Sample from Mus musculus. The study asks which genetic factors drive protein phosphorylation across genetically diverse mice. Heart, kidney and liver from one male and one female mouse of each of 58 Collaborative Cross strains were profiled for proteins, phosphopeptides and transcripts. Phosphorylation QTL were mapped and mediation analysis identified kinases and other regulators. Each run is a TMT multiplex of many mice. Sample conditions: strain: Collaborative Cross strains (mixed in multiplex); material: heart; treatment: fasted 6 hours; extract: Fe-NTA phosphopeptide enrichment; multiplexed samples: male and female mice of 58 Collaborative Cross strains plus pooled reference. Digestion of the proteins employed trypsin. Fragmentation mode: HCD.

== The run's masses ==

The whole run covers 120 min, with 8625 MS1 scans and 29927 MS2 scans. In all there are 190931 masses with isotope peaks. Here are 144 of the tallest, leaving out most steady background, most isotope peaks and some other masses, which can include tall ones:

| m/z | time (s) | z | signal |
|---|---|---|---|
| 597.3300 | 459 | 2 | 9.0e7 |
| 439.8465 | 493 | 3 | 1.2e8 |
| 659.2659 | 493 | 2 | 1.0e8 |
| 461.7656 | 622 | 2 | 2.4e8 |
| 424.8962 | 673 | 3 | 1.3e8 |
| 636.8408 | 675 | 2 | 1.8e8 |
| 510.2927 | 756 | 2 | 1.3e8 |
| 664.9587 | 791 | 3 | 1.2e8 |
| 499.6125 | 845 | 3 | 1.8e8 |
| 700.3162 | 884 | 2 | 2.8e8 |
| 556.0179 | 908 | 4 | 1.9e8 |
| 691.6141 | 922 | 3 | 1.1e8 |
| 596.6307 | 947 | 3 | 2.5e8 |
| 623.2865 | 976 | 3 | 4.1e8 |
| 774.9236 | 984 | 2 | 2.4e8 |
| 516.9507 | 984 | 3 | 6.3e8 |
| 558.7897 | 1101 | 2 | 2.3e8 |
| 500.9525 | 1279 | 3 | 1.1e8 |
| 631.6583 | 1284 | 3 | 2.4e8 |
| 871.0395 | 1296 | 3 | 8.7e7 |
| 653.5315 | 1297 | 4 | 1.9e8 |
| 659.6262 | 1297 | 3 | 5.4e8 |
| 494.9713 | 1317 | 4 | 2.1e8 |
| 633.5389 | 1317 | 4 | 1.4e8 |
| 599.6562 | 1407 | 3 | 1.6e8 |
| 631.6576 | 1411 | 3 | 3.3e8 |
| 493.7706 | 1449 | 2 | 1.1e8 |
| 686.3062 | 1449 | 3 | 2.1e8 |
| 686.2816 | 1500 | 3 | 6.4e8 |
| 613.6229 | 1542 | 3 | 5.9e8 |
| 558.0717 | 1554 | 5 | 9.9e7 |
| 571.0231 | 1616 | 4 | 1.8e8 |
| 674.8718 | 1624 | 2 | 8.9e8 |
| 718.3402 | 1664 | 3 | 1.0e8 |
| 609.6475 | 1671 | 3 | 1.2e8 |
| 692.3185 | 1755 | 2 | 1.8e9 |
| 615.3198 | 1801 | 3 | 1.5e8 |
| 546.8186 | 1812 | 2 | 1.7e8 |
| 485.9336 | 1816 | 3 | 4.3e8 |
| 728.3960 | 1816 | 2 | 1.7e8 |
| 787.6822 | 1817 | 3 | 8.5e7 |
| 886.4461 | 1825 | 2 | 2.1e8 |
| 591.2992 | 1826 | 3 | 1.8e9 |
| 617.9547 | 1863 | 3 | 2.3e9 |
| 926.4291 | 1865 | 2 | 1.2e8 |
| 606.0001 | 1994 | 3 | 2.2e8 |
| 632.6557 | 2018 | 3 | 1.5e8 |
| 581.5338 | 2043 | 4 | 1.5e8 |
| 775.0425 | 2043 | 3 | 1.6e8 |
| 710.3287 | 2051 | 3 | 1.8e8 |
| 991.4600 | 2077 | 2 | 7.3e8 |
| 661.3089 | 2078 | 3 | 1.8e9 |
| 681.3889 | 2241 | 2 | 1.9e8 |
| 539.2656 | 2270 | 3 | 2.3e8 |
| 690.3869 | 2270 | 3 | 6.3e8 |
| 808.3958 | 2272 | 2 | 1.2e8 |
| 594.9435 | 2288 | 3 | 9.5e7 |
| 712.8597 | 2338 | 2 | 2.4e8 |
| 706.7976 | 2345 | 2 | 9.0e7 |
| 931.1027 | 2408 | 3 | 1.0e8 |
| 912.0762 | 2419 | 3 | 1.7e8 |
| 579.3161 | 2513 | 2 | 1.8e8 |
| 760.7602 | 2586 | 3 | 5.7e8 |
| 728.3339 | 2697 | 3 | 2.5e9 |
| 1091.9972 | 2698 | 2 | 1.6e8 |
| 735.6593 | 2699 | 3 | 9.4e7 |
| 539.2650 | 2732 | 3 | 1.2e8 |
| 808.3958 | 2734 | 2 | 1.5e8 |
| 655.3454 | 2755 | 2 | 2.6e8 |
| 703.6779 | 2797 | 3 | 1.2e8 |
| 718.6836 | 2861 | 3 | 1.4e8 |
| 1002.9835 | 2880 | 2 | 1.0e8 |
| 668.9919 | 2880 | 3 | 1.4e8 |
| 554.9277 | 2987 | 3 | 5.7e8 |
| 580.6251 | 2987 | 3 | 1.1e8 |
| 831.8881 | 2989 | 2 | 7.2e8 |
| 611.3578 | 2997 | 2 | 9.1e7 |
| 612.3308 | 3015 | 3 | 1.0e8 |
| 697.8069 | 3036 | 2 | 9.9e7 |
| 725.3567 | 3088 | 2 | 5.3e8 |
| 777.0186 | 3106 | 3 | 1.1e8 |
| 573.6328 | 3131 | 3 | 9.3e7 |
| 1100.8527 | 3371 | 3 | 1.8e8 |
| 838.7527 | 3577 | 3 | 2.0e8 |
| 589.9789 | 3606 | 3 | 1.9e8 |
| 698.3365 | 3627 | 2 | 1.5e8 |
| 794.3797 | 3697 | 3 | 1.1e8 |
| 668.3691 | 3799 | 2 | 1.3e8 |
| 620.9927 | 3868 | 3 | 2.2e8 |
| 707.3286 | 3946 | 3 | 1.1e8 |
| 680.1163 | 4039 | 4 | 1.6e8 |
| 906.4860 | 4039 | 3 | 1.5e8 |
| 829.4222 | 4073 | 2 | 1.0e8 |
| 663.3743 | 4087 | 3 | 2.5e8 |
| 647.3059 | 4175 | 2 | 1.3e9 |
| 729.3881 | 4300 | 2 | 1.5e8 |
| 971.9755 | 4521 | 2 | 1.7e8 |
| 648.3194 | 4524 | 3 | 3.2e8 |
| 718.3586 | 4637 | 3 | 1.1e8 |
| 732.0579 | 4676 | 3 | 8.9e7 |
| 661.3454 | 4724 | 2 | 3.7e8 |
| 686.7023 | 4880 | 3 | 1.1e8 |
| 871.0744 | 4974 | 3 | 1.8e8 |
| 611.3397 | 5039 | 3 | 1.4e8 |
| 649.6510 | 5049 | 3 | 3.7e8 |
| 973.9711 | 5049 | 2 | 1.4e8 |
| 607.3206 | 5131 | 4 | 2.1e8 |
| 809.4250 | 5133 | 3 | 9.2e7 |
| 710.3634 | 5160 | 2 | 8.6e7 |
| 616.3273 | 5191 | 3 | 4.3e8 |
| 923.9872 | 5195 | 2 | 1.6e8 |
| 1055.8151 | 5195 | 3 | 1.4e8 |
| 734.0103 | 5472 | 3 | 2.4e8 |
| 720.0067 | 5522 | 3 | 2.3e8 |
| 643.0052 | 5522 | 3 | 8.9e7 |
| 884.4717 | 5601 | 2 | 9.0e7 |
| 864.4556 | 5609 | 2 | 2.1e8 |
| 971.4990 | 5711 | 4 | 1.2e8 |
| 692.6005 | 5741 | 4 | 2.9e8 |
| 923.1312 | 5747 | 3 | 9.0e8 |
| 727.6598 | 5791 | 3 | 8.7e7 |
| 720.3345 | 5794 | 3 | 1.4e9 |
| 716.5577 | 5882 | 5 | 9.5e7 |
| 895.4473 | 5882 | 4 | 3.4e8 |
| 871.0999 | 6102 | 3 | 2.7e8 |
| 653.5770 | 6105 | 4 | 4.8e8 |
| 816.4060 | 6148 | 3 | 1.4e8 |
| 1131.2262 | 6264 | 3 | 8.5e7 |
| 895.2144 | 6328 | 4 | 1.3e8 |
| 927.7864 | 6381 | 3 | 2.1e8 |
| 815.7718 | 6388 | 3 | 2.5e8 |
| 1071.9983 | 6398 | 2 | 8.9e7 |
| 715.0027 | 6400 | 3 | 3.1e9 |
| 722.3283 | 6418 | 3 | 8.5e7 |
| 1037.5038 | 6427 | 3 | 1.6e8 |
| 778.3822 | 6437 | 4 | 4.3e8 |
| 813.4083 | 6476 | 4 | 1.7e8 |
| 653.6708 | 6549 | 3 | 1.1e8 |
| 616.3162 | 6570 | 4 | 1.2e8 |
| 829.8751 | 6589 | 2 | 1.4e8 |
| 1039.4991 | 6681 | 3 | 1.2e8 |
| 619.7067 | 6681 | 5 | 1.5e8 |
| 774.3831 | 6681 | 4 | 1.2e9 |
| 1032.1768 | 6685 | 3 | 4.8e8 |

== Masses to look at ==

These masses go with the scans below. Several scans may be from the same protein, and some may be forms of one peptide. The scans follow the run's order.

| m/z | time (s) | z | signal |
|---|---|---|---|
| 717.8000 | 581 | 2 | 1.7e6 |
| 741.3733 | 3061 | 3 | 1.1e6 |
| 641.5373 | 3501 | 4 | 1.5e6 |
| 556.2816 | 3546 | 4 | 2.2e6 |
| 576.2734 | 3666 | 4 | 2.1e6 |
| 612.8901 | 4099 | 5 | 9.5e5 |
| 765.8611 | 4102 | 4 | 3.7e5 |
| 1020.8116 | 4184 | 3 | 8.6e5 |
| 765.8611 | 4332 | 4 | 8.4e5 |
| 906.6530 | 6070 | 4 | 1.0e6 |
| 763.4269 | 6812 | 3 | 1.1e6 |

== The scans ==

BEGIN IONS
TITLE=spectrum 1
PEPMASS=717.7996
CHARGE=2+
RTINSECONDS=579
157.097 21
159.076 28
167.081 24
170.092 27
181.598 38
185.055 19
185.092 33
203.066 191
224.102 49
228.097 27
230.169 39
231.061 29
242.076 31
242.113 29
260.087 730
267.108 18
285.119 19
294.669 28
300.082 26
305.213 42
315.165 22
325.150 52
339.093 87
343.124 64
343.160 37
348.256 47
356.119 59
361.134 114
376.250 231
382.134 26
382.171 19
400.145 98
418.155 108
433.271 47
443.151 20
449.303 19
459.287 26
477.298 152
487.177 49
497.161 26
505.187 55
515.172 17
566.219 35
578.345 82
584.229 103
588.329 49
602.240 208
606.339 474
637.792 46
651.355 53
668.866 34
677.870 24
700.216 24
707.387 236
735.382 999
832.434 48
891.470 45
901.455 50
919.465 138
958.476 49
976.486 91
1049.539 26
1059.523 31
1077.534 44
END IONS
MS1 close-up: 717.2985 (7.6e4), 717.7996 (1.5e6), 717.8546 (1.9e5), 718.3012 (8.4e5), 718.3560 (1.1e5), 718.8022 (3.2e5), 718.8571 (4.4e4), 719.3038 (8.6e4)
Fragment annotation:
700.216 → y7
376.250 → b1
477.298 → b2
606.339 → b3
735.382 → b4
832.434 → b5
919.465 → b6
976.486 → b7
1077.534 → b8
203.066 → y2-H3PO4
260.087 → y3-H3PO4
361.134 → y4-H3PO4
418.155 → y5-H3PO4
505.187 → y6-H3PO4
602.240 → y7-H3PO4
459.287 → b2-H2O
588.329 → b3-H2O
901.455 → b6-H2O
958.476 → b7-H2O
1059.523 → b8-H2O
348.256 → a1
449.303 → a2
578.345 → a3
707.387 → a4
891.470 → a6
1049.539 → a8
157.097 → PS-CO internal
159.076 → GT internal
167.081 → PS-H2O internal
185.092 → PS internal
224.102 → PSG-H2O internal
242.113 → PSG internal
343.160 → PSGT internal
305.213 → cleaved tag
Top hit: (+304.21)-ATEEPSGTGS(+79.97)D
P(correct): 0.99
From: Caveolae-associated protein 1 (Cavin1, O54724)

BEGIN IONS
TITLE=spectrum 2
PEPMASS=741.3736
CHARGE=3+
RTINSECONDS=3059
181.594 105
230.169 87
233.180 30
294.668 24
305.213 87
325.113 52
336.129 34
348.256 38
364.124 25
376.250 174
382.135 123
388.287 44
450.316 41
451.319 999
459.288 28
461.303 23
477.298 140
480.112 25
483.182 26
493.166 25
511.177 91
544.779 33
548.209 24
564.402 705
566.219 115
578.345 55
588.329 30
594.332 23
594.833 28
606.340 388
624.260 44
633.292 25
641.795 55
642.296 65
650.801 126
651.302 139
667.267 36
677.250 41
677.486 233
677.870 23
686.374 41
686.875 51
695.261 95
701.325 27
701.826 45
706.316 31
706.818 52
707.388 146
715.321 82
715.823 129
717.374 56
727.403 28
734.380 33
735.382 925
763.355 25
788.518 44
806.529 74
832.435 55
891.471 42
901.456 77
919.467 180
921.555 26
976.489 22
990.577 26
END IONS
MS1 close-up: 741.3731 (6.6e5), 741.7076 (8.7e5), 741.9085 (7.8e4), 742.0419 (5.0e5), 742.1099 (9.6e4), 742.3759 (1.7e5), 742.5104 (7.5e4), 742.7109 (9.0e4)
Compared with scan 1, this peptide measures about 787.51 Da heavier. Recurring here: scan 1's b1, b2, b3, b4, b5, b6 and b7.
Fragment annotation:
451.319 → y1
564.402 → y2
677.486 → y3
806.529 → y4
921.555 → y5
544.779 → y6++
376.250 → b1
477.298 → b2
606.340 → b3
735.382 → b4
832.435 → b5
919.467 → b6
976.489 → b7
788.518 → y4-H2O
990.577 → y6-H3PO4
459.288 → b2-H2O
588.329 → b3-H2O
717.374 → b4-H2O
901.456 → b6-H2O
348.256 → a1
578.345 → a3
707.388 → a4
891.471 → a6
305.213 → cleaved tag
Top hit: (+304.21)-ATEEPSGTGS(+79.97)DELIK(+304.21)
P(correct): 0.70
Other possibilities: (+304.21)-ATEEPSGT(+79.97)GSDELIK(+304.21) [0.30]
From: Caveolae-associated protein 1 (Cavin1, O54724)

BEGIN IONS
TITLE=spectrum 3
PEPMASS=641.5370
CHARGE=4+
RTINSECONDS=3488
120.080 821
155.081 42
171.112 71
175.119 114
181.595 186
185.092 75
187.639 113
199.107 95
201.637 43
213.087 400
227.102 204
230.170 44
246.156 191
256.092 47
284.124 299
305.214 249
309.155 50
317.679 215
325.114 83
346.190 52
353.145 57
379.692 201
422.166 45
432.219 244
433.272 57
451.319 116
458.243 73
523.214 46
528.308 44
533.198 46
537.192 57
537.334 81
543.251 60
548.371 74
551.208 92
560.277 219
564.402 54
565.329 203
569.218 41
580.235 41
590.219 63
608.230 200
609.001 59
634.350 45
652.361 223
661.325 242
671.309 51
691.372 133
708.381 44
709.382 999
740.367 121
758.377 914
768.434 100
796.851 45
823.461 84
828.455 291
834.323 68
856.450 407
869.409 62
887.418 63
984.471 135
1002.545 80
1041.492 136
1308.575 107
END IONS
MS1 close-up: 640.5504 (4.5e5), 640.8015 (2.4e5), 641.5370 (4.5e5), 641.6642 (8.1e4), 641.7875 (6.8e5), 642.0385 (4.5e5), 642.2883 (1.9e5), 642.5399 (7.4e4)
Fragment annotation:
175.119 → y1
246.156 → y2
432.219 → y4
560.277 → y5
661.325 → y6
758.377 → y7
379.692 → y7++
887.418 → y8
984.471 → y9
1041.492 → y10
565.329 → b2
652.361 → b3
709.382 → b4
856.450 → b5
543.251 → y5-NH3
740.367 → y7-H2O
869.409 → y8-H2O
634.350 → b3-H2O
691.372 → b4-H2O
537.334 → a2
828.455 → a5
155.081 → GP internal
171.112 → PT-CO internal
185.092 → PD-CO internal
199.107 → PT internal
213.087 → PD internal
227.102 → PE internal
284.124 → PDA internal
120.080 → Imm-F
305.214 → cleaved tag
Top hit: (+304.21)-PYSGFPDAS(+79.97)SEGPEPTQGEAR
P(correct): 0.55
Other possibilities: (+304.21)-PYSGFPDASS(+79.97)EGPEPTQGEAR [0.40]
From: Caveolae-associated protein 1 (Cavin1, O54724)

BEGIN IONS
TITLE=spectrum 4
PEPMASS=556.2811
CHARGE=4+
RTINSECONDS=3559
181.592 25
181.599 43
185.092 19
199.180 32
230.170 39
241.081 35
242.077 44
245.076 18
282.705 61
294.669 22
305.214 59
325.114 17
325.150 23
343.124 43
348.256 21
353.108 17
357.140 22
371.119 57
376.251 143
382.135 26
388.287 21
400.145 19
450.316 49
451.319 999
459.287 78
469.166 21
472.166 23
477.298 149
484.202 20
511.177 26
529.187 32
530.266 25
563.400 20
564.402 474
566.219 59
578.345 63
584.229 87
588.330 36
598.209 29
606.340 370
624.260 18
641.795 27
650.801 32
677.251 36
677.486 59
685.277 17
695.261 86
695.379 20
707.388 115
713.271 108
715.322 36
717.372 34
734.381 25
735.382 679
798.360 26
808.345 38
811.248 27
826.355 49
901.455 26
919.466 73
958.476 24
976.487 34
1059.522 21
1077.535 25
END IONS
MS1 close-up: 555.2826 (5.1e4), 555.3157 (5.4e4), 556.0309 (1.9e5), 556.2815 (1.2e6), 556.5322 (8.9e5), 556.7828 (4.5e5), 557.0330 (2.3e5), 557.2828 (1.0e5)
Relative to scan 1, this peptide measures about 787.51 Da heavier. Recurring here: scan 1's b1, b2, b3, b4, b6, b7 and b8.
Fragment annotation:
451.319 → y1
564.402 → y2
282.705 → y2++
677.486 → y3
376.251 → b1
477.298 → b2
606.340 → b3
735.382 → b4
919.466 → b6
976.487 → b7
1077.535 → b8
695.379 → y11-H3PO4++
459.287 → b2-H2O
588.330 → b3-H2O
717.372 → b4-H2O
901.455 → b6-H2O
958.476 → b7-H2O
1059.522 → b8-H2O
348.256 → a1
578.345 → a3
707.388 → a4
185.092 → PS internal
245.076 → DE internal
305.214 → cleaved tag
Top hit: (+304.21)-ATEEPSGTGS(+79.97)DELIK(+304.21)
P(correct): 0.75
Other possibilities: (+304.21)-ATEEPSGT(+79.97)GSDELIK(+304.21) [0.20]
From: Caveolae-associated protein 1 (Cavin1, O54724)

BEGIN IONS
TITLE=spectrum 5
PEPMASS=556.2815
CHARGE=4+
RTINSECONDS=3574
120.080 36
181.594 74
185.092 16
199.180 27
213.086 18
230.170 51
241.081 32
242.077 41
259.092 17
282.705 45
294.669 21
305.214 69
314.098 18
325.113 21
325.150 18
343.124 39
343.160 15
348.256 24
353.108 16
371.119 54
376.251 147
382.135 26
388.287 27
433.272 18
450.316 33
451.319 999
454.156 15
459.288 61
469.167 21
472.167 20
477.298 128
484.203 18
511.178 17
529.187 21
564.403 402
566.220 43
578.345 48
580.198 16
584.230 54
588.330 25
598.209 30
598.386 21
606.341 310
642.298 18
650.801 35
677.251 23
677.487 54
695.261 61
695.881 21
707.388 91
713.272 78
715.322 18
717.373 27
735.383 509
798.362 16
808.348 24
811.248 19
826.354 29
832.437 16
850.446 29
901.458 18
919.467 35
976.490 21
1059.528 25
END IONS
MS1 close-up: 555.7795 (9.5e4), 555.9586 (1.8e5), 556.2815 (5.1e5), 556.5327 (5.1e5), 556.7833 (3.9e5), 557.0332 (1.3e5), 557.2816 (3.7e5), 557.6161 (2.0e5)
Relative to scan 1, the neutral mass is about 787.51 Da heavier. Recurring here: that scan's b1, b2, b3, b4, b5, b6 and b7.
Fragment annotation:
451.319 → y1
564.403 → y2
282.705 → y2++
677.487 → y3
376.251 → b1
477.298 → b2
606.341 → b3
735.383 → b4
832.437 → b5
919.467 → b6
976.490 → b7
459.288 → b2-H2O
588.330 → b3-H2O
717.373 → b4-H2O
901.458 → b6-H2O
1059.528 → b8-H2O
348.256 → a1
578.345 → a3
707.388 → a4
185.092 → PS internal
241.081 → EE-H2O internal
259.092 → EE internal
343.160 → PSGT internal
305.214 → cleaved tag
Top hit: (+304.21)-ATEEPSGTGS(+79.97)DELIK(+304.21)
P(correct): 0.55
Other possibilities: (+304.21)-ATEEPSGT(+79.97)GSDELIK(+304.21) [0.45]
From: Caveolae-associated protein 1 (Cavin1, O54724)

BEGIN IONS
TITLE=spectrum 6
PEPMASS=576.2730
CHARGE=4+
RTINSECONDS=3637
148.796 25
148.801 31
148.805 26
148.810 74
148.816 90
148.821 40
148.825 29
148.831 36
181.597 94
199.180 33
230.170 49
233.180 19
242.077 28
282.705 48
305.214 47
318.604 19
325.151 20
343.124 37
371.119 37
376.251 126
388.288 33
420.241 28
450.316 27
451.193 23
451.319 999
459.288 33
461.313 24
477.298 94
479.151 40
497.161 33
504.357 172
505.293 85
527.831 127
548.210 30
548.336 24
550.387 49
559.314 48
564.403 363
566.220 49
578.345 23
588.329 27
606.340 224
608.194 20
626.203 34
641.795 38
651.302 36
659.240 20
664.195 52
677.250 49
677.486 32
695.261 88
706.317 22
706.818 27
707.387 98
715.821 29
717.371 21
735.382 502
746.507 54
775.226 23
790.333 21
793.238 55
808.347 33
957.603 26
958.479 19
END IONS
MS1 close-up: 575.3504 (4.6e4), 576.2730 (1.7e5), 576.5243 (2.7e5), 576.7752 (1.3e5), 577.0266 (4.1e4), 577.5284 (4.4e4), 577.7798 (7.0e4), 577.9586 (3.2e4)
Relative to scan 1, the neutral mass is about 867.48 Da heavier. The peaks in common include that scan's b1, b2, b3 and b4.
Fragment annotation:
451.319 → y1
564.403 → y2
282.705 → y2++
677.486 → y3
376.251 → b1
477.298 → b2
606.340 → b3
735.382 → b4
459.288 → b2-H2O
588.329 → b3-H2O
717.371 → b4-H2O
958.479 → b7-H3PO4
578.345 → a3
707.387 → a4
305.214 → cleaved tag
Top hit: (+304.21)-ATEEPS(+79.97)GTGS(+79.97)DELIK(+304.21)
P(correct): 0.50
Other possibilities: (+304.21)-ATEEPS(+79.97)GT(+79.97)GSDELIK(+304.21) [0.30]; (+304.21)-ATEEPSGT(+79.97)GS(+79.97)DELIK(+304.21) [0.15]
From: Caveolae-associated protein 1 (Cavin1, O54724)

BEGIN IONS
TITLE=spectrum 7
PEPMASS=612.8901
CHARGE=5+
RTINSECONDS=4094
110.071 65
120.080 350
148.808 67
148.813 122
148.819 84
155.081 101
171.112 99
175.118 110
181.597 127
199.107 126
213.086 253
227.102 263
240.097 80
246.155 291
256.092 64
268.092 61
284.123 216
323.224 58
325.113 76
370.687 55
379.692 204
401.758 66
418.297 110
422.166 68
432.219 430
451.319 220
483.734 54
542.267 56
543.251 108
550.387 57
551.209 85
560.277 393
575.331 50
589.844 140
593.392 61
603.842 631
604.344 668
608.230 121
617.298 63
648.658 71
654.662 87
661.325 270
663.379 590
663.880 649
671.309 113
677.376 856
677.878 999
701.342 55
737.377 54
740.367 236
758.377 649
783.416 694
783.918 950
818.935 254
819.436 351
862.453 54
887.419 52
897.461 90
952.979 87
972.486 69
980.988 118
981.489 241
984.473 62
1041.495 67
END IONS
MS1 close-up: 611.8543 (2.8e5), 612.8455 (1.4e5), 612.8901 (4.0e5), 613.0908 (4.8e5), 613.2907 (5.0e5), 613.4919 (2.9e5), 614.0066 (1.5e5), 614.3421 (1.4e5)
Fragment annotation:
175.118 → y1
246.155 → y2
432.219 → y4
560.277 → y5
661.325 → y6
758.377 → y7
379.692 → y7++
887.419 → y8
984.473 → y9
1041.495 → y10
418.297 → b1
401.758 → b4++
575.331 → b7++
603.842 → b8++
677.376 → b9++
783.416 → b11++
818.935 → b12++
862.453 → b13++
542.267 → y5-H2O
543.251 → y5-NH3
740.367 → y7-H2O
370.687 → y7-H2O++
483.734 → y9-H2O++
155.081 → GP internal
171.112 → PT-CO internal
199.107 → PT internal
213.086 → PD internal
227.102 → PE internal
284.123 → PDA internal
120.080 → Imm-F
604.344 → b8++ isotope
677.878 → b9++ isotope
783.918 → b11++ isotope
819.436 → b12++ isotope
Top hit: (+304.21)-IVERPYSGFPDASS(+79.97)EGPEPTQGEAR
P(correct): 0.75
Other possibilities: (+304.21)-IVERPYSGFPDAS(+79.97)SEGPEPTQGEAR [0.20]
From: Caveolae-associated protein 1 (Cavin1, O54724)

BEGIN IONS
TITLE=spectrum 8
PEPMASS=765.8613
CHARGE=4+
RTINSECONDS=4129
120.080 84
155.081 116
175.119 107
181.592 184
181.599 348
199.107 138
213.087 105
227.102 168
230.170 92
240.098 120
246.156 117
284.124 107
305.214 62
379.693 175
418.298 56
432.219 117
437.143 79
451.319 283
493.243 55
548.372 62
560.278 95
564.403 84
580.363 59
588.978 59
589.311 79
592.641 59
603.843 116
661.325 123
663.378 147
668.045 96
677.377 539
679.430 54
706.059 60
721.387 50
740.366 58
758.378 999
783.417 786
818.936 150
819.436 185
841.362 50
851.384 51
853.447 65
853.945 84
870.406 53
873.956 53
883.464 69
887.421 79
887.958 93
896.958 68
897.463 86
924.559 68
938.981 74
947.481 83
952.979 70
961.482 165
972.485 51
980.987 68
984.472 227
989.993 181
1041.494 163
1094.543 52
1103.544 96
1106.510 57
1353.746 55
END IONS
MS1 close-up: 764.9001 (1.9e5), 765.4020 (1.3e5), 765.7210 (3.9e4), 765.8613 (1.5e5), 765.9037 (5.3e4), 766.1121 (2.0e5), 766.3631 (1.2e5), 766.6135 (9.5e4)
Fragment annotation:
175.119 → y1
246.156 → y2
432.219 → y4
560.278 → y5
661.325 → y6
758.378 → y7
379.693 → y7++
887.421 → y8
984.472 → y9
1041.494 → y10
418.298 → b1
603.843 → b8++
1353.746 → b9
677.377 → b9++
783.417 → b11++
818.936 → b12++
740.366 → y7-H2O
853.447 → b13-H3PO4++
896.958 → b14-H3PO4++
961.482 → b15-H3PO4++
989.993 → b16-H3PO4++
155.081 → GP internal
199.107 → PT internal
213.087 → PD internal
227.102 → PE internal
284.124 → PDA internal
120.080 → Imm-F
305.214 → cleaved tag
819.436 → b12++ isotope
853.945 → b13-H3PO4++ isotope
897.463 → b14-H3PO4++ isotope
Top hit: (+304.21)-IVERPYSGFPDAS(+79.97)SEGPEPTQGEAR
P(correct): 0.75
Other possibilities: (+304.21)-IVERPYSGFPDASS(+79.97)EGPEPTQGEAR [0.20]
From: Caveolae-associated protein 1 (Cavin1, O54724)

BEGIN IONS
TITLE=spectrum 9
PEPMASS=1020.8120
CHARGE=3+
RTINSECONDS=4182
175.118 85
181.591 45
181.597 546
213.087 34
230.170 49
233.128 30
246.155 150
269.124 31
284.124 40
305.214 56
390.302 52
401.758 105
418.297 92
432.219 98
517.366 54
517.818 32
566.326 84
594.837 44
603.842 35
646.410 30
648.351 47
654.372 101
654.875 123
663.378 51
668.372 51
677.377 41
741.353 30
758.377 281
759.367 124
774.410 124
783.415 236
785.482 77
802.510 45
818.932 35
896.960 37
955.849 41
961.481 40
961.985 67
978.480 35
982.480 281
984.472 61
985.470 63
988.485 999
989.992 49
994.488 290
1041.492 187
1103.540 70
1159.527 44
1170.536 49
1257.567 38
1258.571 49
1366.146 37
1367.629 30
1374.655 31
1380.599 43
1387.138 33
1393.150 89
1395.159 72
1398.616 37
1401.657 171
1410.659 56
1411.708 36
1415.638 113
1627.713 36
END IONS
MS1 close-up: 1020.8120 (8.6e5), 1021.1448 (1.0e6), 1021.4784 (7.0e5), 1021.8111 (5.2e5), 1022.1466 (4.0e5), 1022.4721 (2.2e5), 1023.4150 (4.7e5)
Fragment annotation:
175.118 → y1
246.155 → y2
432.219 → y4
758.377 → y7
984.472 → y9
1041.492 → y10
1170.536 → y11
1257.567 → y12
1415.638 → y14
1627.713 → y16
418.297 → b1
517.366 → b2
646.410 → b3
802.510 → b4
401.758 → b4++
741.353 → y7-NH3
1398.616 → y14-NH3
785.482 → b4-NH3
566.326 → b7-H3PO4++
594.837 → b8-H3PO4++
668.372 → b9-H3PO4++
774.410 → b11-H3PO4++
896.960 → b14-H3PO4++
961.481 → b15-H3PO4++
989.992 → b16-H3PO4++
390.302 → a1
284.124 → PDA internal
305.214 → cleaved tag
961.985 → b15-H3PO4++ isotope
985.470 → y9 isotope
1258.571 → y12 isotope
Top hit: (+304.21)-IVERPYS(+79.97)GFPDASSEGPEPTQGEAR
P(correct): 0.99
From: Caveolae-associated protein 1 (Cavin1, O54724)

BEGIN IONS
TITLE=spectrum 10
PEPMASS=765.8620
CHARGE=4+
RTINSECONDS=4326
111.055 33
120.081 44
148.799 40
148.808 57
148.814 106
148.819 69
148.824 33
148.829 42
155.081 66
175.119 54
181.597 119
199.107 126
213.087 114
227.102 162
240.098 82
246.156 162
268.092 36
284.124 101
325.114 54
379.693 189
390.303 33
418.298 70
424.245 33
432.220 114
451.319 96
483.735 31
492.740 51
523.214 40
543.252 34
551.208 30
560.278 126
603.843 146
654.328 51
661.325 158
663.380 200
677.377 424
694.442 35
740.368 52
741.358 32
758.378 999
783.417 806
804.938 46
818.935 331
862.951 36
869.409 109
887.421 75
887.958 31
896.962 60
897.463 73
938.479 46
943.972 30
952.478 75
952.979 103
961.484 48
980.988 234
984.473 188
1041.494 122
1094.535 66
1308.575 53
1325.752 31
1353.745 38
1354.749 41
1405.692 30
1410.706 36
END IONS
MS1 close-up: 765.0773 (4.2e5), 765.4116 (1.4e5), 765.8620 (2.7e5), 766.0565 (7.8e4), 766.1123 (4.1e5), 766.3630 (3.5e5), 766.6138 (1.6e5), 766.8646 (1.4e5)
Same neutral mass as scan 9, at another charge, but 2 min later. A modification may sit on another residue here, which would move the fragments between the two sites. Shared peaks include that scan's b1, y1, y2, y4, y7, y9 and y10.
Fragment annotation:
175.119 → y1
246.156 → y2
432.220 → y4
560.278 → y5
661.325 → y6
758.378 → y7
379.693 → y7++
887.421 → y8
984.473 → y9
492.740 → y9++
1041.494 → y10
418.298 → b1
603.843 → b8++
1353.745 → b9
677.377 → b9++
783.417 → b11++
818.935 → b12++
543.252 → y5-NH3
740.368 → y7-H2O
869.409 → y8-H2O
483.735 → y9-H2O++
896.962 → b14-H3PO4++
961.484 → b15-H3PO4++
390.303 → a1
1325.752 → a9
155.081 → GP internal
199.107 → PT internal
213.087 → PD internal
227.102 → PE internal
284.124 → PDA internal
120.081 → Imm-F
897.463 → b14-H3PO4++ isotope
1354.749 → b9 isotope
Top hit: (+304.21)-IVERPYSGFPDASS(+79.97)EGPEPTQGEAR
P(correct): 0.60
Other possibilities: (+304.21)-IVERPYSGFPDAS(+79.97)SEGPEPTQGEAR [0.40]
From: Caveolae-associated protein 1 (Cavin1, O54724)

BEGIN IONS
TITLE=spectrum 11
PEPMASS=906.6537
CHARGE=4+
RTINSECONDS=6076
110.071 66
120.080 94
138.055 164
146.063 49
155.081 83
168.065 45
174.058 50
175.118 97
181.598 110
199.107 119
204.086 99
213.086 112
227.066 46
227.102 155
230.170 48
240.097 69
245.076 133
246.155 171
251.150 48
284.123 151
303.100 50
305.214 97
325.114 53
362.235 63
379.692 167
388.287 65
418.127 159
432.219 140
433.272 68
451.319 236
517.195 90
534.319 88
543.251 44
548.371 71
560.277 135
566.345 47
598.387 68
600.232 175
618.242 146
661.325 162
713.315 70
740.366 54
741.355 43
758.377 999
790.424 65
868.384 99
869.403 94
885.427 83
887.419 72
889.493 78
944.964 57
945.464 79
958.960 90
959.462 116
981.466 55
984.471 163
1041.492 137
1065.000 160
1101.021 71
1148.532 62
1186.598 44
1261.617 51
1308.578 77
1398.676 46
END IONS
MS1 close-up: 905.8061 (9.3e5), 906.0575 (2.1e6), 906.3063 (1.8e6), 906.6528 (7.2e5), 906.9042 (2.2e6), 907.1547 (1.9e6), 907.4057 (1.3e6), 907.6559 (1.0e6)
Compared with scan 9, this peptide measures about 563.17 Da heavier. The peaks in common include scan 9's y1, y2, y4, y7, y9 and y10. Moved by the same mass: scan 9's b1 to 981.466 (b8 here).
Fragment annotation:
175.118 → y1
246.155 → y2
432.219 → y4
560.277 → y5
661.325 → y6
758.377 → y7
379.692 → y7++
887.419 → y8
984.471 → y9
1041.492 → y10
174.058 → b1
303.100 → b2
418.127 → b3
517.195 → b4
618.242 → b5
868.384 → b7
981.466 → b8
885.427 → b15++
958.960 → b16++
1065.000 → b18++
543.251 → y5-NH3
740.366 → y7-H2O
741.355 → y7-NH3
869.403 → y8-H2O
600.232 → b5-H2O
713.315 → b6-H2O
146.063 → a1
155.081 → GP internal
199.107 → PT internal
213.086 → PD internal
227.066 → ED-H2O internal
227.102 → PE internal
245.076 → ED internal
251.150 → LH internal
284.123 → PDA internal
110.071 → Imm-H
120.080 → Imm-F
959.462 → b16++ isotope
Top hit: (+42.01)-MEDVTLHIVERPYSGFPDASS(+79.97)EGPEPTQGEAR
P(correct): 0.55
Other possibilities: (+42.01)-MEDVTLHIVERPYSGFPDAS(+79.97)SEGPEPTQGEAR [0.45]
From: Caveolae-associated protein 1 (Cavin1, O54724)

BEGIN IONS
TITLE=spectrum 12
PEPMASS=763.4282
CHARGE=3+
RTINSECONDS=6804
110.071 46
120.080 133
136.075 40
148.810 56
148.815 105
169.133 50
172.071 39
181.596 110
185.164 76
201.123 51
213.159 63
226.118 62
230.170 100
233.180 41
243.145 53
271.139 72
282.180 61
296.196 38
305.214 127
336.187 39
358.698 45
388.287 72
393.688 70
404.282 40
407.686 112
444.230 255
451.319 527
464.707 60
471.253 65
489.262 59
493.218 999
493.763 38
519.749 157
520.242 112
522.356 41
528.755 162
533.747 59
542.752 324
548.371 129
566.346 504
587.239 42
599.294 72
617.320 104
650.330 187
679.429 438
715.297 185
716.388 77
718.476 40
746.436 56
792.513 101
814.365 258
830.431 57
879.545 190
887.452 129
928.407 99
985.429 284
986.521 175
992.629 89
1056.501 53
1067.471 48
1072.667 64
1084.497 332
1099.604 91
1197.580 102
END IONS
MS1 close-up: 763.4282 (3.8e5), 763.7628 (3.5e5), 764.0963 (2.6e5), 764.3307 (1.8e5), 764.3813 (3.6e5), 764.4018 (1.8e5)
Fragment annotation:
451.319 → y1
566.346 → y2
679.429 → y3
792.513 → y4
879.545 → y5
992.629 → y6
587.239 → b2
715.297 → b3
814.365 → b4
928.407 → b5
985.429 → b6
1084.497 → b7
1197.580 → b8
489.262 → b2-H3PO4
617.320 → b3-H3PO4
716.388 → b4-H3PO4
830.431 → b5-H3PO4
887.452 → b6-H3PO4
986.521 → b7-H3PO4
1067.471 → b7-NH3
1099.604 → b8-H3PO4
1056.501 → a7
172.071 → NG internal
185.164 → VL-CO internal
201.123 → LS internal
213.159 → VL internal
271.139 → VNG internal
305.214 → cleaved tag
Top hit: (+304.21)-S(+79.97)DQVNGVLVLSLLDK(+304.21)
P(correct): 0.99
From: Caveolae-associated protein 1 (Cavin1, O54724)

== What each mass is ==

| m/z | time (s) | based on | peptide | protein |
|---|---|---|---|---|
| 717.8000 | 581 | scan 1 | (+304.21)-ATEEPSGTGS(+79.97)D | Cavin1 |
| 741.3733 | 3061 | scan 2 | (+304.21)-ATEEPSGTGS(+79.97)DELIK(+304.21) (site uncertain) | Cavin1 |
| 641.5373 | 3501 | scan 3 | (+304.21)-PYSGFPDAS(+79.97)SEGPEPTQGEAR (site uncertain) | Cavin1 |
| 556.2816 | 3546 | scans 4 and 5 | (+304.21)-ATEEPSGTGS(+79.97)DELIK(+304.21) (site uncertain) | Cavin1 |
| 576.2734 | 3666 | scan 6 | (+304.21)-ATEEPS(+79.97)GTGS(+79.97)DELIK(+304.21) (site uncertain) | Cavin1 |
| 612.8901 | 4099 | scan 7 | (+304.21)-IVERPYSGFPDASS(+79.97)EGPEPTQGEAR (site uncertain) | Cavin1 |
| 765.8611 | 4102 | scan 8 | (+304.21)-IVERPYSGFPDAS(+79.97)SEGPEPTQGEAR (site uncertain) | Cavin1 |
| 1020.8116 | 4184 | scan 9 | (+304.21)-IVERPYS(+79.97)GFPDASSEGPEPTQGEAR | Cavin1 |
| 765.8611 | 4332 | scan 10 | (+304.21)-IVERPYSGFPDASS(+79.97)EGPEPTQGEAR (site uncertain) | Cavin1 |
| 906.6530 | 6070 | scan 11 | (+42.01)-MEDVTLHIVERPYSGFPDASS(+79.97)EGPEPTQGEAR (site uncertain) | Cavin1 |
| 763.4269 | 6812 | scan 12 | (+304.21)-S(+79.97)DQVNGVLVLSLLDK(+304.21) | Cavin1 |

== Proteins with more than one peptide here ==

- Scans 1, 2, 3, 4, 5, 6, 7, 8, 9, 10, 11 and 12: 6 peptides of Caveolae-associated protein 1 (Cavin1, O54724). These scans cover residues 1-62 of its 392 residues.